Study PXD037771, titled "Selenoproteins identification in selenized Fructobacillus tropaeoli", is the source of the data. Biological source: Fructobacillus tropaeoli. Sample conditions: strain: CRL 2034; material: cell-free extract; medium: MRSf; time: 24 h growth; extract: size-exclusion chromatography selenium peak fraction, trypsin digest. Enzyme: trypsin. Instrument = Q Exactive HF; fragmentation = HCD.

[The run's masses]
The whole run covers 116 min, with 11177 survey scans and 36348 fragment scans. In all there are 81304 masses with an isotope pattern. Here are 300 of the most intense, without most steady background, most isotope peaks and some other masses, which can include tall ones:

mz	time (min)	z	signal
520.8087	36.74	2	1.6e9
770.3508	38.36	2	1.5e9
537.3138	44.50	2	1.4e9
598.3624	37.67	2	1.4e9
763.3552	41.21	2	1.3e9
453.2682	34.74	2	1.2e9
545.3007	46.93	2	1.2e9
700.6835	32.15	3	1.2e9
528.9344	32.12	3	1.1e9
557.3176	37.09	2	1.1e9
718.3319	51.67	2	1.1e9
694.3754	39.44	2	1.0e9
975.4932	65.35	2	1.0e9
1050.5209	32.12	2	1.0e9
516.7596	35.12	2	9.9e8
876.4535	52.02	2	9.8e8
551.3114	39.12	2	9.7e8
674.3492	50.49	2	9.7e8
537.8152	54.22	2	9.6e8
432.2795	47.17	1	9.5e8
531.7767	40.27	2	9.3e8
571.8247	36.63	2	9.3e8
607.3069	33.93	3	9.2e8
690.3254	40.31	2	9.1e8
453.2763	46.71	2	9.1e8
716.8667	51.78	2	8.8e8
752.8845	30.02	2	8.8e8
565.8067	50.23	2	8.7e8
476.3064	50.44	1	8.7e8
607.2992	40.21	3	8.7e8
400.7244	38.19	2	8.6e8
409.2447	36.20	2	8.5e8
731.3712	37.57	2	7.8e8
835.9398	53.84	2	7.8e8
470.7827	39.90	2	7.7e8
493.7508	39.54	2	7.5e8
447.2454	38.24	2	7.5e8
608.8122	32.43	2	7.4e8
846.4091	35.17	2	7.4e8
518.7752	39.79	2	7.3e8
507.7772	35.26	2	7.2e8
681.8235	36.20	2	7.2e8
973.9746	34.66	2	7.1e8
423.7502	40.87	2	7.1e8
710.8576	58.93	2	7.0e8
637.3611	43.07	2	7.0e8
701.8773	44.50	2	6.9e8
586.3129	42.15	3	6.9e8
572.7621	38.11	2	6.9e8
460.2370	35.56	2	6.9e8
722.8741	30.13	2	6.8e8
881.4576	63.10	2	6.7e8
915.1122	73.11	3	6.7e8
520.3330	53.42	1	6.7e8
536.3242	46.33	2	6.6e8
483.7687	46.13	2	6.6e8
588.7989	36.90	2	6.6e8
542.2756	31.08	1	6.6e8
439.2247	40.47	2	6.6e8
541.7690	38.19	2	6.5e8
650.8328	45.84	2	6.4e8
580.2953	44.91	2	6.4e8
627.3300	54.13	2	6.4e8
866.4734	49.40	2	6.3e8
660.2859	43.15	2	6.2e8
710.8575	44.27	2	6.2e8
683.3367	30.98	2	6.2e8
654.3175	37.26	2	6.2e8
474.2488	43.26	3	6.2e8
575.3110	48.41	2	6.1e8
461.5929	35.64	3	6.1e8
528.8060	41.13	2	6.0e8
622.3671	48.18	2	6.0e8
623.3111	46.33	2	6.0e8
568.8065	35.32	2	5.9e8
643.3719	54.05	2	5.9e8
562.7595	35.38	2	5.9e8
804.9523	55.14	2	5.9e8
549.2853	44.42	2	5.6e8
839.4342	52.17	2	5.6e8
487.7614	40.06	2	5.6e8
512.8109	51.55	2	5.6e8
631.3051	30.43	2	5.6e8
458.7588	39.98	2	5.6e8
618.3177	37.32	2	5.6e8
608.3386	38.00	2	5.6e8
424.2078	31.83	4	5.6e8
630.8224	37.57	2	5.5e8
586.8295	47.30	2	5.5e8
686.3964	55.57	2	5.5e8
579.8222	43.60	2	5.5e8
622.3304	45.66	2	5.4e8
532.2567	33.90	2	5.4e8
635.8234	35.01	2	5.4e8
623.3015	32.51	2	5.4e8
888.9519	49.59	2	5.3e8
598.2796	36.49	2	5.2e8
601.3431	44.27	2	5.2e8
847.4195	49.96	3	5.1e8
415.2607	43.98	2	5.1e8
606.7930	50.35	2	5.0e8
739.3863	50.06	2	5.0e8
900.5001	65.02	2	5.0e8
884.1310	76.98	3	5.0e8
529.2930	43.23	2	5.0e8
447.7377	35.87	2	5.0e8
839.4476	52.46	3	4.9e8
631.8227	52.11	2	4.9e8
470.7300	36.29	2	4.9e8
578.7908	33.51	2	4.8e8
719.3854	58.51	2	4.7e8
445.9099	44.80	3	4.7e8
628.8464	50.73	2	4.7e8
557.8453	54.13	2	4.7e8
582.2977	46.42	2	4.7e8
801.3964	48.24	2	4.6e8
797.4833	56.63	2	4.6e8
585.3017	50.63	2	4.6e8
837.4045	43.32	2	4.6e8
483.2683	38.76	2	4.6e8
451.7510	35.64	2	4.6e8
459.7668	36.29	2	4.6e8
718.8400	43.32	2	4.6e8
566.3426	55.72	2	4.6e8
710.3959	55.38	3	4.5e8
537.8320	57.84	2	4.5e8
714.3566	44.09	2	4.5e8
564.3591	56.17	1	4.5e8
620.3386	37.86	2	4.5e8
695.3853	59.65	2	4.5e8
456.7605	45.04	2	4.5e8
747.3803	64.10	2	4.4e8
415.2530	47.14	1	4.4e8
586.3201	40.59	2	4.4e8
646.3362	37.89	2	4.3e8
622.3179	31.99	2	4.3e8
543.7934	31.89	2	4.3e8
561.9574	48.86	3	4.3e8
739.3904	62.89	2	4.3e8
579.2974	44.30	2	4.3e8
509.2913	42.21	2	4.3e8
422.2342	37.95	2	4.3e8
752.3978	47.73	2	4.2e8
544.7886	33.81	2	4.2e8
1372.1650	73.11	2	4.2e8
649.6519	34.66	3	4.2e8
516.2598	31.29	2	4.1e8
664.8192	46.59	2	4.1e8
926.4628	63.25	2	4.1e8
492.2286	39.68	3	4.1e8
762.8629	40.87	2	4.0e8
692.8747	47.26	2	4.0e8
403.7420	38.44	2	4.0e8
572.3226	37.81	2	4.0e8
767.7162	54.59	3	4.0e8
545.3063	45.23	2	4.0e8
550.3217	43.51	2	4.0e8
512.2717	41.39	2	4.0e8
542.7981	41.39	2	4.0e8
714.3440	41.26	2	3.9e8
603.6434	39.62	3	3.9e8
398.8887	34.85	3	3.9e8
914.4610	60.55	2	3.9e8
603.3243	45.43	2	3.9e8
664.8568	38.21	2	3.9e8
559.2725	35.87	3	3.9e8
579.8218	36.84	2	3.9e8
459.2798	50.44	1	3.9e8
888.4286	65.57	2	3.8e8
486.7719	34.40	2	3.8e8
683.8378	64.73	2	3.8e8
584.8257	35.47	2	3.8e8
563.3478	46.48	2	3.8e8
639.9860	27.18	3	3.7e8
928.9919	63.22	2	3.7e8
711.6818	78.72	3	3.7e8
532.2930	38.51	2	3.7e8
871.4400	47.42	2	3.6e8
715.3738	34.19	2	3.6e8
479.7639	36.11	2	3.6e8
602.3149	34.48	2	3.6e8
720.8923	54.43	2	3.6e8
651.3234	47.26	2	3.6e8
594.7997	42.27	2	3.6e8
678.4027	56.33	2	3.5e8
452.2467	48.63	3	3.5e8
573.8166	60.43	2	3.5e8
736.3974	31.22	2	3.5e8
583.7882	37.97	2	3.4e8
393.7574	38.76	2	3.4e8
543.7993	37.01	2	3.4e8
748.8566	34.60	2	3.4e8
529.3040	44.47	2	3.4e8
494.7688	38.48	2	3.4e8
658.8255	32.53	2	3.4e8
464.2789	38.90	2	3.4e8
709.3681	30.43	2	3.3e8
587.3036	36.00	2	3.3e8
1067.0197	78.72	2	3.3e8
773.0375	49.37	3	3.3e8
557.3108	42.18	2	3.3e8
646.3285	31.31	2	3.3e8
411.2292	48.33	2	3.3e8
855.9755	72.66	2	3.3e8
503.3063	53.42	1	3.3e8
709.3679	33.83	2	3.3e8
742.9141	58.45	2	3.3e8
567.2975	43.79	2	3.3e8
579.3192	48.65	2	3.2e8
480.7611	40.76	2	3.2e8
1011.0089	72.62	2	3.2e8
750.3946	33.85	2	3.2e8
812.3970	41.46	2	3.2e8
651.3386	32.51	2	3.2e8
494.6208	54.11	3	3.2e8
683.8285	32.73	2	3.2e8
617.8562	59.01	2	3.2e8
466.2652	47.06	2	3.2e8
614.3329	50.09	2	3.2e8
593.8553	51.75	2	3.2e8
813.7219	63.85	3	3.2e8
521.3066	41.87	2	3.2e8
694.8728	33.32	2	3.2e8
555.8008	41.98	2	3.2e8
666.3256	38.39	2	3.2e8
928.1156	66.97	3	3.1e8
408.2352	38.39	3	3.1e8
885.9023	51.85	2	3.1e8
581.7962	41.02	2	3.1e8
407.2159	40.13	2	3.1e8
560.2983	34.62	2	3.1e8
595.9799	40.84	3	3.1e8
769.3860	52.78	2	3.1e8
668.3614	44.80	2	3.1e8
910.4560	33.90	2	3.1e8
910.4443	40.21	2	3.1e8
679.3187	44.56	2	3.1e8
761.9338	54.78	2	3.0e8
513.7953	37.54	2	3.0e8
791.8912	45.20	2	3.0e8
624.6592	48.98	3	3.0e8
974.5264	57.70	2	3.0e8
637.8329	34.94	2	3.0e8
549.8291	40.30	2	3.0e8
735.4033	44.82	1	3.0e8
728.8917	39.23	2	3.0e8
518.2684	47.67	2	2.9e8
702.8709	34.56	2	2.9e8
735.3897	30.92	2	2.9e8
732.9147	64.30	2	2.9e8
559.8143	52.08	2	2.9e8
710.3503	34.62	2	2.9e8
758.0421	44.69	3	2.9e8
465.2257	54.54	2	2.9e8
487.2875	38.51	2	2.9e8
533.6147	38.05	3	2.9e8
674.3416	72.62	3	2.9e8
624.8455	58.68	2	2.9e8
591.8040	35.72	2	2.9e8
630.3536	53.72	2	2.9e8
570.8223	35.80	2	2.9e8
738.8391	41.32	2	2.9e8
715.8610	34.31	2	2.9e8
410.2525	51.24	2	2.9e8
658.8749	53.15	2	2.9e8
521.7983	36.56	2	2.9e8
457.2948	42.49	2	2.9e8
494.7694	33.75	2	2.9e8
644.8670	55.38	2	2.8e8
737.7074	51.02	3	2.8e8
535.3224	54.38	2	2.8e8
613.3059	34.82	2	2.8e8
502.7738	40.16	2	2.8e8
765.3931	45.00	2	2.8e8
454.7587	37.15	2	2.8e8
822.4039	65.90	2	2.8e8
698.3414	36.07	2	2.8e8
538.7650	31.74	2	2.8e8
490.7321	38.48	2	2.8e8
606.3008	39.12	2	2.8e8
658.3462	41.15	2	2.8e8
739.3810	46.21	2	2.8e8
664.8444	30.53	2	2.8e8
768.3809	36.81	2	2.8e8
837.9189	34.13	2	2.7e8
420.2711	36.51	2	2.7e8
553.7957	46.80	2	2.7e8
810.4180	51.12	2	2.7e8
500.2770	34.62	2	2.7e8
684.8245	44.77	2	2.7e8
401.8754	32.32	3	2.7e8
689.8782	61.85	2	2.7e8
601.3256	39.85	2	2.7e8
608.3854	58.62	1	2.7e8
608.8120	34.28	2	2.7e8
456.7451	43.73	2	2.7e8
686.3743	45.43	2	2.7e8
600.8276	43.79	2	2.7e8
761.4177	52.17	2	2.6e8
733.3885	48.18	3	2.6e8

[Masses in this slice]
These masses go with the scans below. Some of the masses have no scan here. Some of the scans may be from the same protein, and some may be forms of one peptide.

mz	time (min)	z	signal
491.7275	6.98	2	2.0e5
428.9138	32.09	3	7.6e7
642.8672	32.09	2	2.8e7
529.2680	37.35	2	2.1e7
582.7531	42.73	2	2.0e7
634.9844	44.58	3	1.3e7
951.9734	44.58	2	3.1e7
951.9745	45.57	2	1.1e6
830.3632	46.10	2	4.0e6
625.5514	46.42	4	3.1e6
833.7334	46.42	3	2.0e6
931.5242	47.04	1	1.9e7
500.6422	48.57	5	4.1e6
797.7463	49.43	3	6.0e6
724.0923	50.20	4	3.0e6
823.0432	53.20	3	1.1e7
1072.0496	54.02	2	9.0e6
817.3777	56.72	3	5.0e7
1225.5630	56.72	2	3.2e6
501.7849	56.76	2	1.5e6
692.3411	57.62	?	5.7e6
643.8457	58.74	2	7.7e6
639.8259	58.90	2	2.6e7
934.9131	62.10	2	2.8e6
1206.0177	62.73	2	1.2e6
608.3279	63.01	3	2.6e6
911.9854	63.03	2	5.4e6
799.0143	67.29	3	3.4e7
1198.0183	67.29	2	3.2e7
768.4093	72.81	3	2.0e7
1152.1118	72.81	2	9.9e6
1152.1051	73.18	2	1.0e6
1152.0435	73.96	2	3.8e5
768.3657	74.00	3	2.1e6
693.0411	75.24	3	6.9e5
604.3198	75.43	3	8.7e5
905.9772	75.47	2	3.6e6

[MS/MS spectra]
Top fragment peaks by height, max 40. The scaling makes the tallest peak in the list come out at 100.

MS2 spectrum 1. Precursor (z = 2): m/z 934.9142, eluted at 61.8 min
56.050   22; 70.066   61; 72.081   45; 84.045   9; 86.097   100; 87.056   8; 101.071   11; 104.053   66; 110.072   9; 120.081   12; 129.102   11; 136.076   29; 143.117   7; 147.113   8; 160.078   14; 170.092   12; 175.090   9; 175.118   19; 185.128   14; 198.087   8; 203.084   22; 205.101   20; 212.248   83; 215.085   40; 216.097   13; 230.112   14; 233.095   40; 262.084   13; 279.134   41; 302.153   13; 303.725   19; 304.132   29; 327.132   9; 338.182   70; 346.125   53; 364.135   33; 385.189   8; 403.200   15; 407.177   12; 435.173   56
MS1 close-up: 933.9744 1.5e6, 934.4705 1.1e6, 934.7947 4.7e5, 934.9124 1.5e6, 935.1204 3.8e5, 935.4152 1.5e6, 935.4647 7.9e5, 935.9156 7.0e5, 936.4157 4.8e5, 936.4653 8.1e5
Assignments: 175.118 y1 +R; 338.182 y2 +Y; 233.095 b2 +MT; 364.135 b3 +M; 435.173 b4 +A; 215.085 b2-H2O; 346.125 b3-H2O; 205.101 a2; 407.177 a4; 175.090 internal-MA-CO; 203.084 internal-MA; 302.153 internal-MAV; 304.132 internal-TMA; 403.200 internal-TMAV; 72.081 V immonium; 84.045 E-H2O immonium; 86.097 L/I immonium; 87.056 N immonium; 104.053 M immonium; 120.081 F immonium; 136.076 Y immonium
Candidate peptides:
  MTMAVYEDFNITDYR 0.90
Protein: Threonine--tRNA ligase (thrS, A0A3F3GWV5)

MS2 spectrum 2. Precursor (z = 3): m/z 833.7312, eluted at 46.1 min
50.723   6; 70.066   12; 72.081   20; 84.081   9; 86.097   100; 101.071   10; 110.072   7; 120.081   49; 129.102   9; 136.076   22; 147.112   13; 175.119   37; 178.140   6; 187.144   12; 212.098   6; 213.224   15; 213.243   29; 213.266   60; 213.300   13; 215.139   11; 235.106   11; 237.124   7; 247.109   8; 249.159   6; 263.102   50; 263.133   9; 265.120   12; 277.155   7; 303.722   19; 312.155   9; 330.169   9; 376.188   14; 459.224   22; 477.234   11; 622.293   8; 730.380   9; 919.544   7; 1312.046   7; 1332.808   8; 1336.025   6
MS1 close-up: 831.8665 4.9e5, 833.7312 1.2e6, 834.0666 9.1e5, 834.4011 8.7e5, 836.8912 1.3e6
Assignments: 175.119 y1 +R; 263.102 b2 +FD; 376.188 b3 +L; 477.234 b4 +T; 459.224 b4-H2O; 235.106 a2; 187.144 internal-LT-CO; 215.139 internal-LT; 237.124 internal-TY-CO; 247.109 internal-TY-H2O; 265.120 internal-TY; 70.066 P immonium; 72.081 V immonium; 86.097 L/I immonium; 101.071 Q immonium; 110.072 H immonium; 120.081 F immonium; 136.076 Y immonium
Candidate peptides:
  FDLTYVGEDGQDNHRPVMLHR 0.90
Protein: Threonine--tRNA ligase (thrS, A0A3F3GWV5)

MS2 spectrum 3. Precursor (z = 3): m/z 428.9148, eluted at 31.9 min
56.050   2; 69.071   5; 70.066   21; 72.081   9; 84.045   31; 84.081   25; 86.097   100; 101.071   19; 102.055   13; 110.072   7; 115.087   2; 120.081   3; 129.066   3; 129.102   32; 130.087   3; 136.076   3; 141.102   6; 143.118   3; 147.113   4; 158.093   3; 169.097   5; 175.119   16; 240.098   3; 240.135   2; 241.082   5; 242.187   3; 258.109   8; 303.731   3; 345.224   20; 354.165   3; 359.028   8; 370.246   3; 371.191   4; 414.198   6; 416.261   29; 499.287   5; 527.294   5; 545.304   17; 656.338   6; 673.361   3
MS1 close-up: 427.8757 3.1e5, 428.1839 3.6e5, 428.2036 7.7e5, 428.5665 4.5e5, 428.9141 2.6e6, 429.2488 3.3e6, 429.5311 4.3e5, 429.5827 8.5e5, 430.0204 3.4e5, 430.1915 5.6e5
Assignments: 175.119 y1 +R; 345.224 y3 +GL; 416.261 y4 +A; 545.304 y5 +E; 673.361 y6 +Q; 242.187 b2 +IK; 370.246 b3 +Q; 499.287 b4 +E; 158.093 y1-NH3; 527.294 y5-H2O; 656.338 y6-NH3; 129.066 internal-AG; 240.098 internal-QE-H2O; 258.109 internal-QE; 371.191 internal-QEL; 84.045 E-H2O immonium; 84.081 K-NH3 immonium; 86.097 L/I immonium; 101.071 Q immonium; 102.055 E immonium
Candidate peptides:
  IKQELQEAGLR 0.99
Protein: Threonine--tRNA ligase (thrS, A0A3F3GWV5)

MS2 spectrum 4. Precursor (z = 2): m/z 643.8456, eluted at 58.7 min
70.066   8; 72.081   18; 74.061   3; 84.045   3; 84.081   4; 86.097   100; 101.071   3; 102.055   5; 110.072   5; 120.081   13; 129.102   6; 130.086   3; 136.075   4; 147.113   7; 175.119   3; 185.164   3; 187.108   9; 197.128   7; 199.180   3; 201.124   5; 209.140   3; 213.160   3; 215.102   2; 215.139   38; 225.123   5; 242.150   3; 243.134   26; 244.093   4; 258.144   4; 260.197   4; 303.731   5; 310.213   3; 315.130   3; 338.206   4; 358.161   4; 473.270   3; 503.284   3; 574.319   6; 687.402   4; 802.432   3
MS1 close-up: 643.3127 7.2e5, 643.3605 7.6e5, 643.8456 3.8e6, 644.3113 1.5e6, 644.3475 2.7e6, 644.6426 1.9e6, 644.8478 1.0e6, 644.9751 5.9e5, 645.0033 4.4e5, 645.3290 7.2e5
Assignments: 147.113 y1 +K; 260.197 y2 +I; 503.284 y4 +NE; 574.319 y5 +A; 687.402 y6 +L; 802.432 y7 +D; 243.134 b2 +EL; 129.102 y1-H2O; 130.086 y1-NH3; 225.123 b2-H2O; 338.206 b3-H2O; 102.055 a1; 215.139 a2; 244.093 internal-NE; 315.130 internal-ANE; 358.161 internal-IED; 84.045 E-H2O immonium; 84.081 K-NH3 immonium; 86.097 L/I immonium
Candidate peptides:
  ELIEDLANEIK 0.99
Protein: Chromosomal replication initiator protein DnaA (dnaA, A0A3F3HC62)

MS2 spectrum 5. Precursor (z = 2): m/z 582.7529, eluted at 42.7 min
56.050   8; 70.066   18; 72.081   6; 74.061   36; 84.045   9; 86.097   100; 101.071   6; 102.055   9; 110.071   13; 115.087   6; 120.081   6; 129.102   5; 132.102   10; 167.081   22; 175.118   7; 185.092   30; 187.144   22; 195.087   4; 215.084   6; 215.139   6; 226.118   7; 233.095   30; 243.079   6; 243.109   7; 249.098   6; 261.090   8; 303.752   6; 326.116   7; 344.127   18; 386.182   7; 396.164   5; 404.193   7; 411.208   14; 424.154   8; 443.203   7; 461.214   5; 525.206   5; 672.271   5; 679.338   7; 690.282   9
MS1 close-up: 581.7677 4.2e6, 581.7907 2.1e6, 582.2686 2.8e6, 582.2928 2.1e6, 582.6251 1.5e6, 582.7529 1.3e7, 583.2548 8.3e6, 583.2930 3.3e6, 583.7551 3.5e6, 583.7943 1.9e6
Assignments: 404.193 y3 +HTF; 461.214 y4 +G; 690.282 y6 +ND; 261.090 b2 +EM; 386.182 y3-H2O; 443.203 y4-H2O; 672.271 y6-H2O; 243.079 b2-H2O; 344.127 b3-H2O; 102.055 a1; 233.095 a2; 187.144 internal-TL-CO; 195.087 internal-GH; 215.139 internal-TL; 424.154 internal-NDGH; 74.061 T immonium; 84.045 E-H2O immonium; 86.097 L/I immonium; 110.071 H immonium; 120.081 F immonium
Candidate peptides:
  EMTLNDGHTF 0.85
Protein: Threonine--tRNA ligase (thrS, A0A3F3GWV5)

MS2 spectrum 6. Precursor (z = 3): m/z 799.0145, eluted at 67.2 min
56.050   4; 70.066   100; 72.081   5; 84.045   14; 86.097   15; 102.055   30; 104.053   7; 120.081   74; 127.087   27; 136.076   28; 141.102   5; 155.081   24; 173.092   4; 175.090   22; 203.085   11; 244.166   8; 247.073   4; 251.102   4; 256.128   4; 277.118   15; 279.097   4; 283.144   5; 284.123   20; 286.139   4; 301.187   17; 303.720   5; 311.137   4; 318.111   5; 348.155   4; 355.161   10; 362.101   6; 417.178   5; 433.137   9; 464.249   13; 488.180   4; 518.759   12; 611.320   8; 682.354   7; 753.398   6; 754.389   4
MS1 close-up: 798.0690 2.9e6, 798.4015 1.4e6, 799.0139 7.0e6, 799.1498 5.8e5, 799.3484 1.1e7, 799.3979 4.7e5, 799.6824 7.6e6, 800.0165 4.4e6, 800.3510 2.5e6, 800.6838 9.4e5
Assignments: 244.166 y2 +PK; 301.187 y3 +G; 464.249 y4 +Y; 611.320 y5 +F; 682.354 y6 +A; 753.398 y7 +A; 518.759 y10(2+) +PGE; 203.085 b2 +AM; 318.111 b3 +D; 433.137 b4 +D; 175.090 a2; 127.087 internal-PG-CO; 155.081 internal-PG; 247.073 internal-MD; 251.102 internal-DY-CO; 277.118 internal-FE; 279.097 internal-DY; 283.144 internal-YF-CO; 284.123 internal-PGE; 286.139 internal-GLD; 311.137 internal-YF; 348.155 internal-FEA; 355.161 internal-EAPG; 362.101 internal-MDD; 417.178 internal-DMGL; 70.066 P immonium; 84.045 E-H2O immonium; 86.097 L/I immonium; 102.055 E immonium; 104.053 M immonium; 120.081 F immonium; 136.076 Y immonium
Candidate peptides:
  AMDDMGLDYFEAPGEAAFYGPK 0.90
Protein: Threonine--tRNA ligase (thrS, A0A3F3GWV5)

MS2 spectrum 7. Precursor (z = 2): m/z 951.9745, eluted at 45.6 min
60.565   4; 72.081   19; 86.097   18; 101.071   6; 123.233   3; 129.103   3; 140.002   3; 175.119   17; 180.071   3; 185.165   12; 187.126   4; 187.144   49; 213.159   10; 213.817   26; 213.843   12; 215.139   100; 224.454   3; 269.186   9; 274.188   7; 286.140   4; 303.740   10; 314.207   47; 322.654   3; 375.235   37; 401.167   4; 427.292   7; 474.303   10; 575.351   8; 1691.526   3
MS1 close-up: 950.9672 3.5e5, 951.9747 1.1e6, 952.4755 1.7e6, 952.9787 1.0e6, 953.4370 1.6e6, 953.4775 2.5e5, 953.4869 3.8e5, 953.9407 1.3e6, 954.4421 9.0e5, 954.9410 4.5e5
Assignments: 175.119 y1 +R; 274.188 y2 +V; 375.235 y3 +T; 474.303 y4 +V; 575.351 y5 +T; 215.139 b2 +TL; 314.207 b3 +V; 427.292 b4 +L; 187.144 a2; 185.165 internal-LV-CO; 213.159 internal-LV; 286.140 internal-LGD; 401.167 internal-LGDD; 72.081 V immonium; 86.097 L/I immonium; 101.071 Q immonium
Candidate peptides:
  TLVLGDDEQDNQTVTVR 0.99
Protein: Threonine--tRNA ligase (thrS, A0A3F3GWV5)

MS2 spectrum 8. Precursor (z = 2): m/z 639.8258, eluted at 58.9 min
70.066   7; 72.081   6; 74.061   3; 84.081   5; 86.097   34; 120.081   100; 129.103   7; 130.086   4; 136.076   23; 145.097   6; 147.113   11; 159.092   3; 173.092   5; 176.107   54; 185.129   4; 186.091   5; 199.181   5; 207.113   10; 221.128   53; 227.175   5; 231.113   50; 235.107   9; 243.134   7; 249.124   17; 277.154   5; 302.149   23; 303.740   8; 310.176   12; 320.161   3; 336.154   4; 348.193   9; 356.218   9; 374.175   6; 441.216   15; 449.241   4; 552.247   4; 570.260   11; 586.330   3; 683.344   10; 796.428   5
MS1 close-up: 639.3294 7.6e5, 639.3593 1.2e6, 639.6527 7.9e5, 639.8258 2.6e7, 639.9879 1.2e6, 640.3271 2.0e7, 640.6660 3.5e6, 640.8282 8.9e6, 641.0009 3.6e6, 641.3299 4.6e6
Assignments: 147.113 y1 +K; 310.176 y2 +Y; 441.216 y3 +M; 570.260 y4 +E; 683.344 y5 +I; 796.428 y6 +L; 249.124 b2 +FT; 320.161 b3 +A; 129.103 y1-H2O; 130.086 y1-NH3; 552.247 y4-H2O; 231.113 b2-H2O; 302.149 b3-H2O; 221.128 a2; 145.097 internal-TA-CO; 173.092 internal-TA; 199.181 internal-LI-CO; 207.113 internal-AY-CO; 227.175 internal-LI; 235.107 internal-AY; 243.134 internal-IE; 277.154 internal-YL; 336.154 internal-TAY; 348.193 internal-AYL; 356.218 internal-LIE; 374.175 internal-IEM; 449.241 internal-TAYL; 74.061 T immonium; 84.081 K-NH3 immonium; 86.097 L/I immonium; 120.081 F immonium; 136.076 Y immonium
Candidate peptides:
  FTAYLIEMYK 0.99
Protein: Threonine--tRNA ligase (thrS, A0A3F3GWV5)

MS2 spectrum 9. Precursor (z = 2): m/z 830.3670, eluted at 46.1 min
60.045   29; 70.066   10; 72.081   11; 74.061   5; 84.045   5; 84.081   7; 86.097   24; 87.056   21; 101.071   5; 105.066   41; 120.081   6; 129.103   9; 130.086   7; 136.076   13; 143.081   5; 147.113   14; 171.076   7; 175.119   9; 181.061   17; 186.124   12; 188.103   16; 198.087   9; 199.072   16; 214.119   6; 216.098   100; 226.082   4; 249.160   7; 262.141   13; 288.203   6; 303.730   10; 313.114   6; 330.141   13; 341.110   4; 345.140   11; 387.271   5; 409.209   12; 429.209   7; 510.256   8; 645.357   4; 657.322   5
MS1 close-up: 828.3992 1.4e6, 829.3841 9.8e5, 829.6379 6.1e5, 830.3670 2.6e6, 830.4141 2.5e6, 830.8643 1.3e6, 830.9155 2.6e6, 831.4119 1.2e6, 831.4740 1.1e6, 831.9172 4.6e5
Assignments: 147.113 y1 +K; 262.141 y2 +D; 409.209 y3 +F; 510.256 y4 +T; 657.322 y5 +F; 216.098 b2 +SQ; 345.140 b3 +E; 129.103 y1-H2O; 130.086 y1-NH3; 198.087 b2-H2O; 199.072 b2-NH3; 60.045 a1; 188.103 a2; 74.061 T immonium; 84.045 E-H2O immonium; 84.081 K-NH3 immonium; 86.097 L/I immonium; 87.056 N immonium; 101.071 Q immonium; 120.081 F immonium
Candidate peptides:
  SQENDLNSDFTFDK 0.90
Protein: Chromosomal replication initiator protein DnaA (dnaA, A0A3F3HC62)

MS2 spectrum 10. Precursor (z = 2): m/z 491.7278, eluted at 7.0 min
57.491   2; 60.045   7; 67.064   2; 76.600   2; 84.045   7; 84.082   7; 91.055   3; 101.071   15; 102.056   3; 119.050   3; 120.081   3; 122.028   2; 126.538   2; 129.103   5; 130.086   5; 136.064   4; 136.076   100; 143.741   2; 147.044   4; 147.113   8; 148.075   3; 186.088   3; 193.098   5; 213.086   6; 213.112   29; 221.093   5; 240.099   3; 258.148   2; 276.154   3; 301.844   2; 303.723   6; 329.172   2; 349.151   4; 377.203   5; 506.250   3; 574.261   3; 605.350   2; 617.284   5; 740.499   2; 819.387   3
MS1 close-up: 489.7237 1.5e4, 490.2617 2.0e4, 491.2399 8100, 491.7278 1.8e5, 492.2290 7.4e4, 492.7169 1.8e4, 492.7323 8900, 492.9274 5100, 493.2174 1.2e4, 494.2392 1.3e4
Assignments: 147.113 y1 +K; 276.154 y2 +E; 377.203 y3 +T; 506.250 y4 +E; 819.387 y7 +GQQ; 221.093 b2 +YG; 349.151 b3 +Q; 129.103 y1-H2O; 130.086 y1-NH3; 258.148 y2-H2O; 617.284 y5-NH3; 193.098 a2; 186.088 internal-GQ; 84.045 E-H2O immonium; 84.082 K-NH3 immonium; 101.071 Q immonium; 102.056 E immonium; 136.076 Y immonium
Candidate peptides:
  YGQQETEK 0.99
Protein: Threonine--tRNA ligase (thrS, A0A3F3GWV5)

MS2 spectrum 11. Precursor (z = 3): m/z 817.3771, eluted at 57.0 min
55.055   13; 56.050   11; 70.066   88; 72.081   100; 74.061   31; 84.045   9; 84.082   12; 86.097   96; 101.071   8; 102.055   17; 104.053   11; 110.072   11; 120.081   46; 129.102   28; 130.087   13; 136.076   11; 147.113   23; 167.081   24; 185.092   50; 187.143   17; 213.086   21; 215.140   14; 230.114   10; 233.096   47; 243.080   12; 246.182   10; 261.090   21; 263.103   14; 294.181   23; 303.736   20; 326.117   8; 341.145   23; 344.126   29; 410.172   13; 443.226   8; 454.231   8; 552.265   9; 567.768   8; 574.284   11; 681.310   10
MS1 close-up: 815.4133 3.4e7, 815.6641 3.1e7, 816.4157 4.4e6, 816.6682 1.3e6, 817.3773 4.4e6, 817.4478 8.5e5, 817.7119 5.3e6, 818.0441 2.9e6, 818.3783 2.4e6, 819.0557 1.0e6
Assignments: 147.113 y1 +K; 74.061 y1(2+); 294.181 y2 +F; 552.265 y4 +EE; 681.310 y5 +E; 567.768 y9(2+); 261.090 b2 +EM; 129.102 y1-H2O; 130.087 y1-NH3; 243.080 b2-H2O; 344.126 b3-H2O; 102.055 a1; 233.096 a2; 185.092 internal-PD-CO; 187.143 internal-TL-CO; 213.086 internal-PD; 215.140 internal-TL; 341.145 internal-PDQ; 454.231 internal-PDQL; 70.066 P immonium; 72.081 V immonium; 84.045 E-H2O immonium; 84.082 K-NH3 immonium; 86.097 L/I immonium; 101.071 Q immonium; 104.053 M immonium; 110.072 H immonium; 120.081 F immonium
Candidate peptides:
  EMTLNDGHTFVAPDQLEEEFK 0.90
Protein: Threonine--tRNA ligase (thrS, A0A3F3GWV5)

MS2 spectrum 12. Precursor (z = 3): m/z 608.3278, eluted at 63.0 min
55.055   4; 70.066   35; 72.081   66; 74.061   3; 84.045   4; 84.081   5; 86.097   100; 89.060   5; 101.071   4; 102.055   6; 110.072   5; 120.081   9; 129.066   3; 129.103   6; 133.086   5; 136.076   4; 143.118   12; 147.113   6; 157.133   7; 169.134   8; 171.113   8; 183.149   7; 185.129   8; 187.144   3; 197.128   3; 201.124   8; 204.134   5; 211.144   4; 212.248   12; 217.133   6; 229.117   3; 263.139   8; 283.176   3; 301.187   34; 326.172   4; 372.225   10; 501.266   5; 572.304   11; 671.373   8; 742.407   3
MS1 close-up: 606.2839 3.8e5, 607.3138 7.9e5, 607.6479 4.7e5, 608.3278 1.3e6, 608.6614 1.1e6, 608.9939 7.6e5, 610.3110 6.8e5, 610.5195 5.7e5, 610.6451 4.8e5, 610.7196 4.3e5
Assignments: 147.113 y1 +K; 74.061 y1(2+); 204.134 y2 +G; 301.187 y3 +P; 372.225 y4 +A; 501.266 y5 +E; 572.304 y6 +A; 671.373 y7 +V; 742.407 y8 +A; 129.066 b2 +GA; 129.103 y1-H2O; 283.176 y3-H2O; 101.071 a2; 143.118 internal-AV-CO; 157.133 internal-AL-CO; 171.113 internal-AV; 185.129 internal-AL; 70.066 P immonium; 72.081 V immonium; 84.045 E-H2O immonium; 84.081 K-NH3 immonium; 86.097 L/I immonium; 102.055 E immonium
Candidate peptides:
  GAGNENALAVALAVAEAPGK 0.90
Protein: Chromosomal replication initiator protein DnaA (dnaA, A0A3F3HC62)

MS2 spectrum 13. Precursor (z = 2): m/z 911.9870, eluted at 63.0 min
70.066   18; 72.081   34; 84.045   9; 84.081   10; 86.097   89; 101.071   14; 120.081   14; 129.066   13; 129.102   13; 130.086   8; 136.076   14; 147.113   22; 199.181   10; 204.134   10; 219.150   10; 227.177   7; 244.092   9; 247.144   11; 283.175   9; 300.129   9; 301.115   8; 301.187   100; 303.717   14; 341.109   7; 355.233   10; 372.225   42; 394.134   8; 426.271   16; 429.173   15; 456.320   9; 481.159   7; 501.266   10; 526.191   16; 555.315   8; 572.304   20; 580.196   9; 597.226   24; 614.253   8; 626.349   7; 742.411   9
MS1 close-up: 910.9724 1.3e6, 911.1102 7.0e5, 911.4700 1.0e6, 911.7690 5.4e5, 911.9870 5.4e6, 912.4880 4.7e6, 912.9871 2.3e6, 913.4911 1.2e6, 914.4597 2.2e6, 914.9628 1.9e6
Same neutral mass as scan 12, at another charge and at about the same time. The peaks in common include that scan's b2, y1, y2, y3, y4, y5, y6 and y8.
Assignments: 147.113 y1 +K; 204.134 y2 +G; 301.187 y3 +P; 372.225 y4 +A; 501.266 y5 +E; 572.304 y6 +A; 742.411 y8 +AV; 129.066 b2 +GA; 300.129 b4 +GN; 429.173 b5 +E; 614.253 b7 +NA; 129.102 y1-H2O; 130.086 y1-NH3; 283.175 y3-H2O; 526.191 b6-NH3; 597.226 b7-NH3; 101.071 a2; 244.092 internal-NE; 301.115 internal-GNE; 355.233 internal-ALAV; 70.066 P immonium; 72.081 V immonium; 84.045 E-H2O immonium; 84.081 K-NH3 immonium; 86.097 L/I immonium
Candidate peptides:
  GAGNENALAVALAVAEAPGK 0.99
Protein: Chromosomal replication initiator protein DnaA (dnaA, A0A3F3HC62)

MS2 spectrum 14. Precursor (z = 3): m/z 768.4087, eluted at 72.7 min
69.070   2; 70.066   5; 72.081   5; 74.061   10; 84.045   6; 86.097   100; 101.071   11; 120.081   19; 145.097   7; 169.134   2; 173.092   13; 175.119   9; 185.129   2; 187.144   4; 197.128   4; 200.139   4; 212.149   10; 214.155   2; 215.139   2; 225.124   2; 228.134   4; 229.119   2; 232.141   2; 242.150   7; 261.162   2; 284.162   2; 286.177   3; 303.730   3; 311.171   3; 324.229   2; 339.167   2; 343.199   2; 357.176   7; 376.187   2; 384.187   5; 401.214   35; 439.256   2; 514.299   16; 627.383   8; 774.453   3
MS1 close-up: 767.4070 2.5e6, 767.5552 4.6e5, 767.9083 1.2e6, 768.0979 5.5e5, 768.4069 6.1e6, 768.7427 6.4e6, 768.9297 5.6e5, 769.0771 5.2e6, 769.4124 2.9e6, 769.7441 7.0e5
Assignments: 175.119 y1 +R; 401.214 y3 +PE; 514.299 y4 +L; 627.383 y5 +L; 774.453 y6 +F; 173.092 b2 +TA; 286.177 b3 +L; 343.199 b4 +G; 384.187 y3-NH3; 74.061 a1; 145.097 a2; 185.129 internal-AL; 187.144 internal-TL-CO; 197.128 internal-TL-H2O; 214.155 internal-IQ-CO; 215.139 internal-TL; 228.134 internal-LGG; 229.119 internal-LD; 242.150 internal-IQ; 261.162 internal-FL; 324.229 internal-LLP; 357.176 internal-QLD; 376.187 internal-LDF; 70.066 P immonium; 84.045 E-H2O immonium; 86.097 L/I immonium; 101.071 Q immonium; 120.081 F immonium
Candidate peptides:
  TALGGEETLSTIQLDFLLPER 0.90
Protein: Threonine--tRNA ligase (thrS, A0A3F3GWV5)

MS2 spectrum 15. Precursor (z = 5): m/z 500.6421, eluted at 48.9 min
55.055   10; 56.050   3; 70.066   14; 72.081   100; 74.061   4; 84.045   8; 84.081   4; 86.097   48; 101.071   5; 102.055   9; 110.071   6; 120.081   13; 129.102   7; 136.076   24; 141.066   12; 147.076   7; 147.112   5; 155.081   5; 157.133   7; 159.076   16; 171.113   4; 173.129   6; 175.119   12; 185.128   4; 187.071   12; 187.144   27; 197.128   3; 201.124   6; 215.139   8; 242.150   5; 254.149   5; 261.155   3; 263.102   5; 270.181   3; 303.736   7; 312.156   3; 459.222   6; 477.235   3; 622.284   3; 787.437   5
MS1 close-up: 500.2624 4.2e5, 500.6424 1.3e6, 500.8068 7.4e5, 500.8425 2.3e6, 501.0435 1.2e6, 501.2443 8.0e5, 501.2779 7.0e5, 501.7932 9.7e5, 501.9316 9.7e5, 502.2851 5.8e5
Same neutral mass as scan 2, in a different charge state, but 3 min later. Recurring here: that scan's b2, b4 and y1.
Assignments: 175.119 y1 +R; 263.102 b2 +FD; 477.235 b4 +LT; 459.222 b4-H2O; 622.284 b5-H2O; 159.076 internal-GE-CO; 187.071 internal-GE; 187.144 internal-LT-CO; 197.128 internal-PV; 215.139 internal-LT; 70.066 P immonium; 72.081 V immonium; 74.061 T immonium; 84.045 E-H2O immonium; 86.097 L/I immonium; 101.071 Q immonium; 102.055 E immonium; 110.071 H immonium; 120.081 F immonium; 136.076 Y immonium
Candidate peptides:
  FDLTYVGEDGQDNHRPVMLHR 0.60
Protein: Threonine--tRNA ligase (thrS, A0A3F3GWV5), if the peptide is right

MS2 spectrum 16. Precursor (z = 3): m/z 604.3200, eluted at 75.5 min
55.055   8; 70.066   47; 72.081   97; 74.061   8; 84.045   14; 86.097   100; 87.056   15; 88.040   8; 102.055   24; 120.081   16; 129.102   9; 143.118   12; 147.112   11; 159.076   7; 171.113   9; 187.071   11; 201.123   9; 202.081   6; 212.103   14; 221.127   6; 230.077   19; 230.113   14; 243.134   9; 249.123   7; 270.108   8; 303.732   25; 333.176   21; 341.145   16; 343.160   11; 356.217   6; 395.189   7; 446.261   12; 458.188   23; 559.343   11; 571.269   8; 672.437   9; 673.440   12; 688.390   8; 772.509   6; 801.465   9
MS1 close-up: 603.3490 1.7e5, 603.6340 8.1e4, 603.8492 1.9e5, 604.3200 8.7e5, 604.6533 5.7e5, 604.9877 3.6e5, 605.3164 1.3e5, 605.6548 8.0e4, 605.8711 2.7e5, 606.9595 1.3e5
Assignments: 147.112 y1 +K; 74.061 y1(2+); 333.176 y3 +GE; 446.261 y4 +I; 559.343 y5 +L; 688.390 y6 +E; 801.465 y7 +L; 230.077 b2 +ND; 343.160 b3 +L; 458.188 b4 +D; 571.269 b5 +I; 129.102 y1-H2O; 87.056 a1; 202.081 a2; 143.118 internal-IG-CO; 159.076 internal-GE-CO; 171.113 internal-IG; 187.071 internal-GE; 212.103 internal-PN; 243.134 internal-LE; 341.145 internal-PNE; 356.217 internal-LEL; 70.066 P immonium; 72.081 V immonium; 84.045 E-H2O immonium; 86.097 L/I immonium; 88.040 D immonium; 102.055 E immonium
Candidate peptides:
  NDLDIPNEVLELIGEK 0.99
Protein: Chromosomal replication initiator protein DnaA (dnaA, A0A3F3HC62)

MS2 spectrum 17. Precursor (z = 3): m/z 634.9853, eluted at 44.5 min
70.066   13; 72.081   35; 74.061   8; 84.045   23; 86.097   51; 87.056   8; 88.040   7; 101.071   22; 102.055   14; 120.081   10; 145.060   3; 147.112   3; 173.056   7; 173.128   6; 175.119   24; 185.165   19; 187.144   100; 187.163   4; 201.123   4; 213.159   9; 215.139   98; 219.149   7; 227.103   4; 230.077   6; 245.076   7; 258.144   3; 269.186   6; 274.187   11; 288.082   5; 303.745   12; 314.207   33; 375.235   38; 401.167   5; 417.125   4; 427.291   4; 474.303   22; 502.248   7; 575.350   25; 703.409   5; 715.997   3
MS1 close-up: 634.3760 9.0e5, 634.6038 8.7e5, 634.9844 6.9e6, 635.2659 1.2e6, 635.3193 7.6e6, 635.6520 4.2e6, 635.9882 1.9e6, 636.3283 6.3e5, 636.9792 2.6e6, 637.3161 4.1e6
Same neutral mass as scan 7, in a different charge state. Shared peaks include scan 7's b2, b3, b4, y1, y2, y3, y4 and y5.
Assignments: 175.119 y1 +R; 274.187 y2 +V; 375.235 y3 +T; 474.303 y4 +V; 575.350 y5 +T; 703.409 y6 +Q; 215.139 b2 +TL; 314.207 b3 +V; 427.291 b4 +L; 74.061 a1; 187.144 a2; 145.060 internal-GD-CO; 173.056 internal-GD; 173.128 internal-TV-CO; 185.165 internal-LV-CO; 201.123 internal-TV; 213.159 internal-LV; 230.077 internal-DN; 245.076 internal-DE; 288.082 internal-GDD; 401.167 internal-LGDD; 417.125 internal-GDDE; 72.081 V immonium; 84.045 E-H2O immonium; 86.097 L/I immonium; 87.056 N immonium; 88.040 D immonium; 101.071 Q immonium; 102.055 E immonium
Candidate peptides:
  TLVLGDDEQDNQTVTVR 0.99
Protein: Threonine--tRNA ligase (thrS, A0A3F3GWV5)

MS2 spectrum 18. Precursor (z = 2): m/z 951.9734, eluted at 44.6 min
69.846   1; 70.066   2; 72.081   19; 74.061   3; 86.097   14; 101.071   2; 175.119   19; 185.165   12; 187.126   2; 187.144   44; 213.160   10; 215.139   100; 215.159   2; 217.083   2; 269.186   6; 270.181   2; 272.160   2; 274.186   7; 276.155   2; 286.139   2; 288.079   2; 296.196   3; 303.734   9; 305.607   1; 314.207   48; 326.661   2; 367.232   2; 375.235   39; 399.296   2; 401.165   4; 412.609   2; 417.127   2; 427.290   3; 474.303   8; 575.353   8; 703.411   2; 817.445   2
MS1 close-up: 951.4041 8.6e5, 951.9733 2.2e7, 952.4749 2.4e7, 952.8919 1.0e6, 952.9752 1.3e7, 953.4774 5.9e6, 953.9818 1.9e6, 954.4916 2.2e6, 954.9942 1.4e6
The same neutral mass as scan 17, at another charge and at about the same time. Recurring here: that scan's b3, b4, y1, y2, y3, y4, y5 and y6.
Assignments: 175.119 y1 +R; 274.186 y2 +V; 375.235 y3 +T; 474.303 y4 +V; 575.353 y5 +T; 703.411 y6 +Q; 817.445 y7 +N; 215.139 b2 +TL; 314.207 b3 +V; 427.290 b4 +L; 296.196 b3-H2O; 74.061 a1; 187.144 a2; 399.296 a4; 185.165 internal-LV-CO; 213.160 internal-LV; 270.181 internal-VLG; 286.139 internal-LGD; 401.165 internal-LGDD; 417.127 internal-GDDE; 72.081 V immonium; 86.097 L/I immonium; 101.071 Q immonium
Candidate peptides:
  TLVLGDDEQDNQTVTVR 0.99
Protein: Threonine--tRNA ligase (thrS, A0A3F3GWV5)

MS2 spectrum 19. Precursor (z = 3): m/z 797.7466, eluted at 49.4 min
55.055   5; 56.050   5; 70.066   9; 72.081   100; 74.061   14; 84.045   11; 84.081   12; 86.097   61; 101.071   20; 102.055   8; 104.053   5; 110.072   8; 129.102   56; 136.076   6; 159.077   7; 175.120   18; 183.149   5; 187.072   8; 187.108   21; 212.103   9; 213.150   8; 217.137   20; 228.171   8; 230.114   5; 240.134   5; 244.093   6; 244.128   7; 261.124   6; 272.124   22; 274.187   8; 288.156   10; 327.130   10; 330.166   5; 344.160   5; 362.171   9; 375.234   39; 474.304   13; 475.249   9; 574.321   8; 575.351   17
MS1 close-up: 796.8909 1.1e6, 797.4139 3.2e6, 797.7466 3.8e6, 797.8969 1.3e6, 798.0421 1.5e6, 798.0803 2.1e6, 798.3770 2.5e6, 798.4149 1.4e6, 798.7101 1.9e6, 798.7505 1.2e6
Assignments: 175.120 y1 +R; 274.187 y2 +V; 375.234 y3 +T; 474.304 y4 +V; 575.351 y5 +T; 228.171 b2 +KV; 212.103 internal-QT-H2O; 230.114 internal-QT; 244.093 internal-QD; 261.124 internal-PY; 344.160 internal-NQT; 362.171 internal-PYT; 574.321 internal-PYTLV; 70.066 P immonium; 72.081 V immonium; 74.061 T immonium; 84.045 E-H2O immonium; 84.081 K-NH3 immonium; 86.097 L/I immonium; 101.071 Q immonium; 102.055 E immonium; 136.076 Y immonium
Candidate peptides:
  KVPYTLVLGDDEQDNQTVTVR selected as M+1 0.90
Protein: Threonine--tRNA ligase (thrS, A0A3F3GWV5)

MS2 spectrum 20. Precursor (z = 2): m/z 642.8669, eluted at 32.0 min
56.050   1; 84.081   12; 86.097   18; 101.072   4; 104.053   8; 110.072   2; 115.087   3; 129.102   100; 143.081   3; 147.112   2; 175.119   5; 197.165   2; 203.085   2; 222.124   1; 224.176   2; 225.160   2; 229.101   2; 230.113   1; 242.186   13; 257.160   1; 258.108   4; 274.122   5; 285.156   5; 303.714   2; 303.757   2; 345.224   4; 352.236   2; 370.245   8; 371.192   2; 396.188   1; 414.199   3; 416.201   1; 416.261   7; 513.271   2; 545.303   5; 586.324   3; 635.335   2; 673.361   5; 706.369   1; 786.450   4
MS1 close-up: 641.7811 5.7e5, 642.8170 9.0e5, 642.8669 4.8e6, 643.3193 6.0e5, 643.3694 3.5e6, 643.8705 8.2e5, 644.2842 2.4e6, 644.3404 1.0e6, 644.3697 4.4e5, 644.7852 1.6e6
Same neutral mass as scan 3, at another charge and at about the same time. Shared peaks include scan 3's b2, b3, y1, y3, y4, y5 and y6.
Assignments: 175.119 y1 +R; 345.224 y3 +GL; 416.261 y4 +A; 545.303 y5 +E; 673.361 y6 +Q; 786.450 y7 +L; 586.324 y10(2+) +KQE; 242.186 b2 +IK; 370.245 b3 +Q; 513.271 y9-H2O(2+); 224.176 b2-H2O; 225.160 b2-NH3; 352.236 b3-H2O; 258.108 internal-EAG; 371.192 internal-QEL; 84.081 K-NH3 immonium; 86.097 L/I immonium; 101.072 Q immonium
Candidate peptides:
  IKQELQEAGLR 0.99
Protein: Threonine--tRNA ligase (thrS, A0A3F3GWV5)

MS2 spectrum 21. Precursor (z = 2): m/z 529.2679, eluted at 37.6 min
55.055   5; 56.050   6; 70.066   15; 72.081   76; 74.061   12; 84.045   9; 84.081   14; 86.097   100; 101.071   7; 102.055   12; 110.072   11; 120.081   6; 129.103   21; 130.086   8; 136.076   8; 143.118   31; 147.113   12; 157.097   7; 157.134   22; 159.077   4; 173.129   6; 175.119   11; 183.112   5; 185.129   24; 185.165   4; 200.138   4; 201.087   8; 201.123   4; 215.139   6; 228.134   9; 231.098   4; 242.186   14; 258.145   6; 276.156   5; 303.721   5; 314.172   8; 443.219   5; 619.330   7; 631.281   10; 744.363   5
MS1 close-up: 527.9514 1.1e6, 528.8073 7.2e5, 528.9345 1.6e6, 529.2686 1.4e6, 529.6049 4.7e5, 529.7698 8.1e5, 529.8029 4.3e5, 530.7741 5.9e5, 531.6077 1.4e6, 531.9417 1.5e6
Assignments: 175.119 y1 +R; 443.219 y3 +MH; 631.281 y5 +GM; 744.363 y6 +L; 185.129 b2 +IA; 314.172 b3 +E; 157.134 a2; 84.045 E-H2O immonium; 86.097 L/I immonium; 102.055 E immonium; 110.072 H immonium
Candidate peptides:
  IAELGMMHR 0.99
Protein: Threonine--tRNA ligase (thrS, A0A3F3GWV5)

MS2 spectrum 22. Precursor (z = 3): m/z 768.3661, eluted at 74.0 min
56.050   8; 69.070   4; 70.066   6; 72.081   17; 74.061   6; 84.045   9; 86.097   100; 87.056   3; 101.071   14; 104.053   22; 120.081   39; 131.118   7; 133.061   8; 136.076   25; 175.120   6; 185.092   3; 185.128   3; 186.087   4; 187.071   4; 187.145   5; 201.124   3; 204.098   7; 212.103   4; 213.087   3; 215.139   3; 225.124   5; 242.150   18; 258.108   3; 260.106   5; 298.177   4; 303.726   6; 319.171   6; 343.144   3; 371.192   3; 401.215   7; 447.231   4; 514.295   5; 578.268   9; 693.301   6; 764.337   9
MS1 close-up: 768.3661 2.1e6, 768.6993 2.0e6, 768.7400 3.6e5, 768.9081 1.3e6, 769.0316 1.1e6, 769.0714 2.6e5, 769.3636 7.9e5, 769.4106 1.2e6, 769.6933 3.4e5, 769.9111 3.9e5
Assignments: 175.120 y1 +R; 319.171 y3 +GS; 447.231 y4 +Q; 578.268 y5 +M; 693.301 y6 +D; 764.337 y7 +A; 242.150 b2 +IQ; 371.192 b3 +E; 225.124 b2-NH3; 185.128 internal-IA; 186.087 internal-AN; 187.071 internal-AD; 187.145 internal-TI-CO; 201.124 internal-TV; 215.139 internal-TI; 258.108 internal-QE; 260.106 internal-MQ; 72.081 V immonium; 74.061 T immonium; 84.045 E-H2O immonium; 86.097 L/I immonium; 87.056 N immonium; 101.071 Q immonium; 104.053 M immonium; 120.081 F immonium; 136.076 Y immonium
Candidate peptides:
  IQETVANYFMQTIADMQGSR 0.90
Protein: Chromosomal replication initiator protein DnaA (dnaA, A0A3F3HC62)

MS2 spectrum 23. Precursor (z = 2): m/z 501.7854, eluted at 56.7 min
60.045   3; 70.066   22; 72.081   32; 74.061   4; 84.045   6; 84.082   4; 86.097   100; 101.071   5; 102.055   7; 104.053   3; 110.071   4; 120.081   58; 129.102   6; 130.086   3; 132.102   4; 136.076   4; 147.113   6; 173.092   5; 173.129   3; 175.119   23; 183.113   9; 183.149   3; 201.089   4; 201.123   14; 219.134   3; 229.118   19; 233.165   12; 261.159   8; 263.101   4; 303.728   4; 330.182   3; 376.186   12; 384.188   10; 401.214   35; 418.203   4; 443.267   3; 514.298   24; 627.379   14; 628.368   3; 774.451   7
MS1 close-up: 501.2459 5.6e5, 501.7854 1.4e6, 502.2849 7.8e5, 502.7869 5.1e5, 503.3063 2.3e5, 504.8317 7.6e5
Compared with scan 14, this peptide measures about 1300.65 Da lighter. Shared peaks include that scan's y1, y3, y4, y5 and y6.
Assignments: 175.119 y1 +R; 401.214 y3 +PE; 514.298 y4 +L; 627.379 y5 +L; 774.451 y6 +F; 229.118 b2 +LD; 376.186 b3 +F; 384.188 y3-NH3; 201.123 a2; 233.165 internal-FL-CO; 261.159 internal-FL; 263.101 internal-DF; 70.066 P immonium; 84.045 E-H2O immonium; 86.097 L/I immonium; 102.055 E immonium; 120.081 F immonium
Candidate peptides:
  LDFLLPER 0.99
Protein: Threonine--tRNA ligase (thrS, A0A3F3GWV5)

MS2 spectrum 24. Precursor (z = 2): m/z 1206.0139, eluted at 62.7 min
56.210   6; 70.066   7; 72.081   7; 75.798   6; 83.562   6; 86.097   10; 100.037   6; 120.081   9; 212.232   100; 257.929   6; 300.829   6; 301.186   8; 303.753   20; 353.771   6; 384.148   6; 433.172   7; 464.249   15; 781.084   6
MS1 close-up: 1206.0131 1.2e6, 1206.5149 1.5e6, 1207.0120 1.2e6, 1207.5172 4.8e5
Assignments: 301.186 y3 +GPK; 464.249 y4 +Y; 433.172 internal-DM[+15.9949]GL; 70.066 P immonium; 86.097 L/I immonium; 120.081 F immonium
Candidate peptides:
  AMDDM[+15.9949]GLDYFEAPGEAAFYGPK 0.30
  AM[+15.9949]DDMGLDYFEAPGEAAFYGPK 0.25
Protein: Threonine--tRNA ligase (thrS, A0A3F3GWV5), if the peptide is right

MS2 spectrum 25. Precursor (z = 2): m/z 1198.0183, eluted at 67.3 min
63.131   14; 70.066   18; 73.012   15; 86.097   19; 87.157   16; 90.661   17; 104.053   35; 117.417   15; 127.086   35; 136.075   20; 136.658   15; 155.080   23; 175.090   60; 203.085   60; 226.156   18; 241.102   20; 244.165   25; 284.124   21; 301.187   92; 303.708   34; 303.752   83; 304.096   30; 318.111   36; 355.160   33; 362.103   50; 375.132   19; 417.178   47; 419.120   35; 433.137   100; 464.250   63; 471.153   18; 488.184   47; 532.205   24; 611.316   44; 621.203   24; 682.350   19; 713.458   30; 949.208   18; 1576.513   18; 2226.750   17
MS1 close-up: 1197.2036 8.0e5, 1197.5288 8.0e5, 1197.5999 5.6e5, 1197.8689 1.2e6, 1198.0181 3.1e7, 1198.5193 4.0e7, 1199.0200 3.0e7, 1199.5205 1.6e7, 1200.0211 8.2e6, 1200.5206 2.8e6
Same neutral mass as scan 6, in a different charge state and at about the same time. Shared peaks include scan 6's b2, b3, b4, y2, y3, y4, y5 and y6.
Assignments: 244.165 y2 +PK; 301.187 y3 +G; 464.250 y4 +Y; 611.316 y5 +F; 682.350 y6 +A; 203.085 b2 +AM; 318.111 b3 +D; 433.137 b4 +D; 621.203 b6 +MG; 226.156 y2-H2O; 175.090 a2; 127.086 internal-PG-CO; 155.080 internal-PG; 284.124 internal-PGE; 304.096 internal-DMG; 355.160 internal-EAPG; 362.103 internal-MDD; 417.178 internal-DMGL; 419.120 internal-DDMG; 70.066 P immonium; 86.097 L/I immonium; 104.053 M immonium; 136.075 Y immonium
Candidate peptides:
  AMDDMGLDYFEAPGEAAFYGPK 0.90
Protein: Threonine--tRNA ligase (thrS, A0A3F3GWV5)

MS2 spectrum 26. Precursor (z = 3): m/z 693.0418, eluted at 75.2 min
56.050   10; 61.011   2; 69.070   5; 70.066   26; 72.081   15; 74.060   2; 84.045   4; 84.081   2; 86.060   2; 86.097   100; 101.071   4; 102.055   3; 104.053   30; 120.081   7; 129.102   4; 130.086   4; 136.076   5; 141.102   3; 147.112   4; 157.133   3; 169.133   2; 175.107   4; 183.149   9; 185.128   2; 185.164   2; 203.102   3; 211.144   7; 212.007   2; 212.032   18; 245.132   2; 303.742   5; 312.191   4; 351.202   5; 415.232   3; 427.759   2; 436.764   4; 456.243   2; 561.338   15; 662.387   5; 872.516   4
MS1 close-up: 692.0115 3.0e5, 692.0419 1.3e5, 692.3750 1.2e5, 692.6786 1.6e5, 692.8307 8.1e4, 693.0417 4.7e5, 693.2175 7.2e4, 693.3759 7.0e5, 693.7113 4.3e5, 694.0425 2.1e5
Assignments: 147.112 y1 +K; 74.060 y1(2+); 351.202 y3 +GF; 561.338 y5 +PI; 662.387 y6 +T; 872.516 y8 +PL; 436.764 y8(2+); 203.102 b2 +TT; 456.243 b5 +GPV; 129.102 y1-H2O; 130.086 y1-NH3; 427.759 y8-H2O(2+); 175.107 a2; 157.133 internal-IA-CO; 183.149 internal-PL-CO; 185.128 internal-IA; 211.144 internal-PL; 245.132 internal-MI; 312.191 internal-PLT; 415.232 internal-PIGF; 70.066 P immonium; 72.081 V immonium; 84.045 E-H2O immonium; 84.081 K-NH3 immonium; 86.097 L/I immonium; 102.055 E immonium; 104.053 M immonium; 120.081 F immonium
Candidate peptides:
  TTGPVSFEAMIAPLTPIGFK 0.90
Protein: Chromosomal replication initiator protein DnaA (dnaA, A0A3F3HC62)

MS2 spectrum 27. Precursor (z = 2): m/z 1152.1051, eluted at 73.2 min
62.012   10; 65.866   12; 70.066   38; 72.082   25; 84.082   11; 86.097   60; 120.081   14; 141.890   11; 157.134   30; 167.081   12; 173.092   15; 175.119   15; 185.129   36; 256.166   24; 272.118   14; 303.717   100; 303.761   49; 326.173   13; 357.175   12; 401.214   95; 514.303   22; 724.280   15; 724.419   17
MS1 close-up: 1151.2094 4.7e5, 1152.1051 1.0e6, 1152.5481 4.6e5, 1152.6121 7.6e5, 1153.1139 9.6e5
The same neutral mass as scan 14, in a different charge state and at about the same time. Recurring here: scan 14's b2, y1, y3 and y4.
Assignments: 175.119 y1 +R; 401.214 y3 +PE; 514.303 y4 +L; 173.092 b2 +TA; 357.175 internal-QLD; 70.066 P immonium; 86.097 L/I immonium; 120.081 F immonium
Candidate peptides:
  TALGGEETLSTIQLDFLLPER 0.60
Protein: Threonine--tRNA ligase (thrS, A0A3F3GWV5), if the peptide is right

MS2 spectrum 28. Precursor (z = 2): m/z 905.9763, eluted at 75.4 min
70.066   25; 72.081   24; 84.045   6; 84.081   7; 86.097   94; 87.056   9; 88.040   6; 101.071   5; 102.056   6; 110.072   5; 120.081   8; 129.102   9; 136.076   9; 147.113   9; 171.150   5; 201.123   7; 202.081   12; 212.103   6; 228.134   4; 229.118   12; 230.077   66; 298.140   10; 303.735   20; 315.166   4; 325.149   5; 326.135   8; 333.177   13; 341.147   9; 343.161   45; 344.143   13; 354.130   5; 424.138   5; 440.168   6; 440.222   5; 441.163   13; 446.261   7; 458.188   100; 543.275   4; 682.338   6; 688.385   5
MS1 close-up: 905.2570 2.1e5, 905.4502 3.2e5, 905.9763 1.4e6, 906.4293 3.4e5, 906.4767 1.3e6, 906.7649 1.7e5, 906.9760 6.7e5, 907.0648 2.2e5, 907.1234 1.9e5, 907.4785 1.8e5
The same neutral mass as scan 16, at another charge and at about the same time. Recurring here: scan 16's b2, b3, b4, y1, y3, y4 and y6.
Assignments: 147.113 y1 +K; 333.177 y3 +GE; 446.261 y4 +I; 688.385 y6 +EL; 230.077 b2 +ND; 343.161 b3 +L; 458.188 b4 +D; 129.102 y1-H2O; 325.149 b3-H2O; 326.135 b3-NH3; 441.163 b4-NH3; 87.056 a1; 202.081 a2; 315.166 a3; 201.123 internal-DL-CO; 212.103 internal-PN; 229.118 internal-DL; 341.147 internal-PNE; 344.143 internal-DLD; 682.338 internal-PNEVLE; 70.066 P immonium; 72.081 V immonium; 84.045 E-H2O immonium; 84.081 K-NH3 immonium; 86.097 L/I immonium; 88.040 D immonium; 102.056 E immonium
Candidate peptides:
  NDLDIPNEVLELIGEK 0.90
Protein: Chromosomal replication initiator protein DnaA (dnaA, A0A3F3HC62)

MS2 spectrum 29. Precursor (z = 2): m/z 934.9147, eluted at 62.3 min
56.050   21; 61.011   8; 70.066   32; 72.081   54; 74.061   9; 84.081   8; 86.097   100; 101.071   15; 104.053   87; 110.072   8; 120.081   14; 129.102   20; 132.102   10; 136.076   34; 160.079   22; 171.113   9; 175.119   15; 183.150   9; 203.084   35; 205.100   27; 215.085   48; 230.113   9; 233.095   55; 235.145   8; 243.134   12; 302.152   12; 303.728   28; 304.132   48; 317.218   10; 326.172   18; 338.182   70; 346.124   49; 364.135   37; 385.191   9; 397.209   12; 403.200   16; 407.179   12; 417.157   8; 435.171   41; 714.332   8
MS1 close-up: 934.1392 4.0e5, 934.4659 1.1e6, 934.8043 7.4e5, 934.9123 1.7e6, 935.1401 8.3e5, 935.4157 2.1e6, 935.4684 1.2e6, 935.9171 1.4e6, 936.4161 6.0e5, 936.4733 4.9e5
Same precursor as scan 1 and at about the same time. Recurring here: that scan's b2, b3, b4, y1 and y2.
Assignments: 175.119 y1 +R; 338.182 y2 +Y; 233.095 b2 +MT; 364.135 b3 +M; 435.171 b4 +A; 215.085 b2-H2O; 346.124 b3-H2O; 417.157 b4-H2O; 205.100 a2; 407.179 a4; 171.113 internal-AV; 203.084 internal-MA; 302.152 internal-MAV; 304.132 internal-TMA; 403.200 internal-TMAV; 72.081 V immonium; 74.061 T immonium; 86.097 L/I immonium; 104.053 M immonium; 120.081 F immonium; 136.076 Y immonium
Candidate peptides:
  MTMAVYEDFNITDYR 0.90
Protein: Threonine--tRNA ligase (thrS, A0A3F3GWV5)

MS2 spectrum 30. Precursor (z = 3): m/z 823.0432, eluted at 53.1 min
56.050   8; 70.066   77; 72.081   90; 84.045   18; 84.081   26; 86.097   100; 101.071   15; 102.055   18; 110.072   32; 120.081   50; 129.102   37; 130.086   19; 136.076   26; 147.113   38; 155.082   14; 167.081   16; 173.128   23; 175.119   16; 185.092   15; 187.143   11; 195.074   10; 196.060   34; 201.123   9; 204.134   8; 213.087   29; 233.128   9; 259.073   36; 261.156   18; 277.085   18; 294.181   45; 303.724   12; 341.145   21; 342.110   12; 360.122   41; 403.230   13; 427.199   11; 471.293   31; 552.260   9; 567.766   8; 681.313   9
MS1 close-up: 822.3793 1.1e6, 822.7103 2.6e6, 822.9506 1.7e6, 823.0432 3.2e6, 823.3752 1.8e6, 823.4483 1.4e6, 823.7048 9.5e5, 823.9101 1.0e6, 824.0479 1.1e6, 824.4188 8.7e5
Assignments: 147.113 y1 +K; 294.181 y2 +F; 552.260 y4 +EE; 681.313 y5 +E; 567.766 y9(2+); 277.085 b2 +EM[+15.9949]; 129.102 y1-H2O; 130.086 y1-NH3; 213.087 b2-CH4SO; 259.073 b2-H2O; 360.122 b3-H2O; 102.055 a1; 341.145 internal-PDQ; 70.066 P immonium; 72.081 V immonium; 84.045 E-H2O immonium; 84.081 K-NH3 immonium; 86.097 L/I immonium; 101.071 Q immonium; 110.072 H immonium; 120.081 F immonium
Candidate peptides:
  EM[+15.9949]TLNDGHTFVAPDQLEEEFK selected as M+1 0.85
Protein: Threonine--tRNA ligase (thrS, A0A3F3GWV5)

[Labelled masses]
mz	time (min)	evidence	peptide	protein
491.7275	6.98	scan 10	YGQQETEK	thrS
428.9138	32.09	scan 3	IKQELQEAGLR	thrS
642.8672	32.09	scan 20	IKQELQEAGLR	thrS
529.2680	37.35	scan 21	IAELGMMHR	thrS
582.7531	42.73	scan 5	EMTLNDGHTF	thrS
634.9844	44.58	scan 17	TLVLGDDEQDNQTVTVR	thrS
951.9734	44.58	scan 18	TLVLGDDEQDNQTVTVR	thrS
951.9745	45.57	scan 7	TLVLGDDEQDNQTVTVR	thrS
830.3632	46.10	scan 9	SQENDLNSDFTFDK	dnaA
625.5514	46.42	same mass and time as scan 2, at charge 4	FDLTYVGEDGQDNHRPVMLHR	thrS
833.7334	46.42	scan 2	FDLTYVGEDGQDNHRPVMLHR	thrS
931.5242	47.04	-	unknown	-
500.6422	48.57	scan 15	FDLTYVGEDGQDNHRPVMLHR (uncertain)	thrS, if the peptide is right
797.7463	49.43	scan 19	KVPYTLVLGDDEQDNQTVTVR selected as M+1	thrS
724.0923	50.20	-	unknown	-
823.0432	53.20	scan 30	EM[+15.9949]TLNDGHTFVAPDQLEEEFK selected as M+1	thrS
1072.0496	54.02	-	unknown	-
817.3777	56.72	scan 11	EMTLNDGHTFVAPDQLEEEFK	thrS
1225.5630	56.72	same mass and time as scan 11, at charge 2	EMTLNDGHTFVAPDQLEEEFK	thrS
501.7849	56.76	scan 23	LDFLLPER	thrS
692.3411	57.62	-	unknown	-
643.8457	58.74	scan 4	ELIEDLANEIK	dnaA
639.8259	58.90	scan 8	FTAYLIEMYK	thrS
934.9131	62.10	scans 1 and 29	MTMAVYEDFNITDYR	thrS
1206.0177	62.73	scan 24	AMDDM[+15.9949]GLDYFEAPGEAAFYGPK (only a guess)	thrS, if the peptide is right
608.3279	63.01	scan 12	GAGNENALAVALAVAEAPGK	dnaA
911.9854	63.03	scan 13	GAGNENALAVALAVAEAPGK	dnaA
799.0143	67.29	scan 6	AMDDMGLDYFEAPGEAAFYGPK	thrS
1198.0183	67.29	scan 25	AMDDMGLDYFEAPGEAAFYGPK	thrS
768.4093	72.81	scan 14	TALGGEETLSTIQLDFLLPER	thrS
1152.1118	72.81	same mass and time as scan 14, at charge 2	TALGGEETLSTIQLDFLLPER	thrS
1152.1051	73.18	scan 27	TALGGEETLSTIQLDFLLPER (uncertain)	thrS, if the peptide is right
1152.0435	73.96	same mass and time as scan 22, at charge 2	IQETVANYFMQTIADMQGSR	dnaA
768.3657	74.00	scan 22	IQETVANYFMQTIADMQGSR	dnaA
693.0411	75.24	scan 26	TTGPVSFEAMIAPLTPIGFK	dnaA
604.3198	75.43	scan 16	NDLDIPNEVLELIGEK	dnaA
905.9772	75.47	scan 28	NDLDIPNEVLELIGEK	dnaA

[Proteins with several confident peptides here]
- Scans 1, 2, 3, 5, 6, 7, 8, 10, 11, 14, 17, 18, 19, 20, 21, 23, 25, 29 and 30: 13 peptides of Threonine--tRNA ligase (thrS, A0A3F3GWV5). These scans cover residues 361-369, 384-404, 409-423, 454-475, 482-523, 532-541, 570-580, 601-621 and 623-630 of its 652 residues. Scans 15, 24 and 27 may belong here too.
- Scans 4, 9, 12, 13, 16, 22, 26 and 28: 6 peptides of Chromosomal replication initiator protein DnaA (dnaA, A0A3F3HC62). These scans cover residues 21-40, 111-124, 128-147, 303-318, 369-388 and 446-456 of its 459 residues.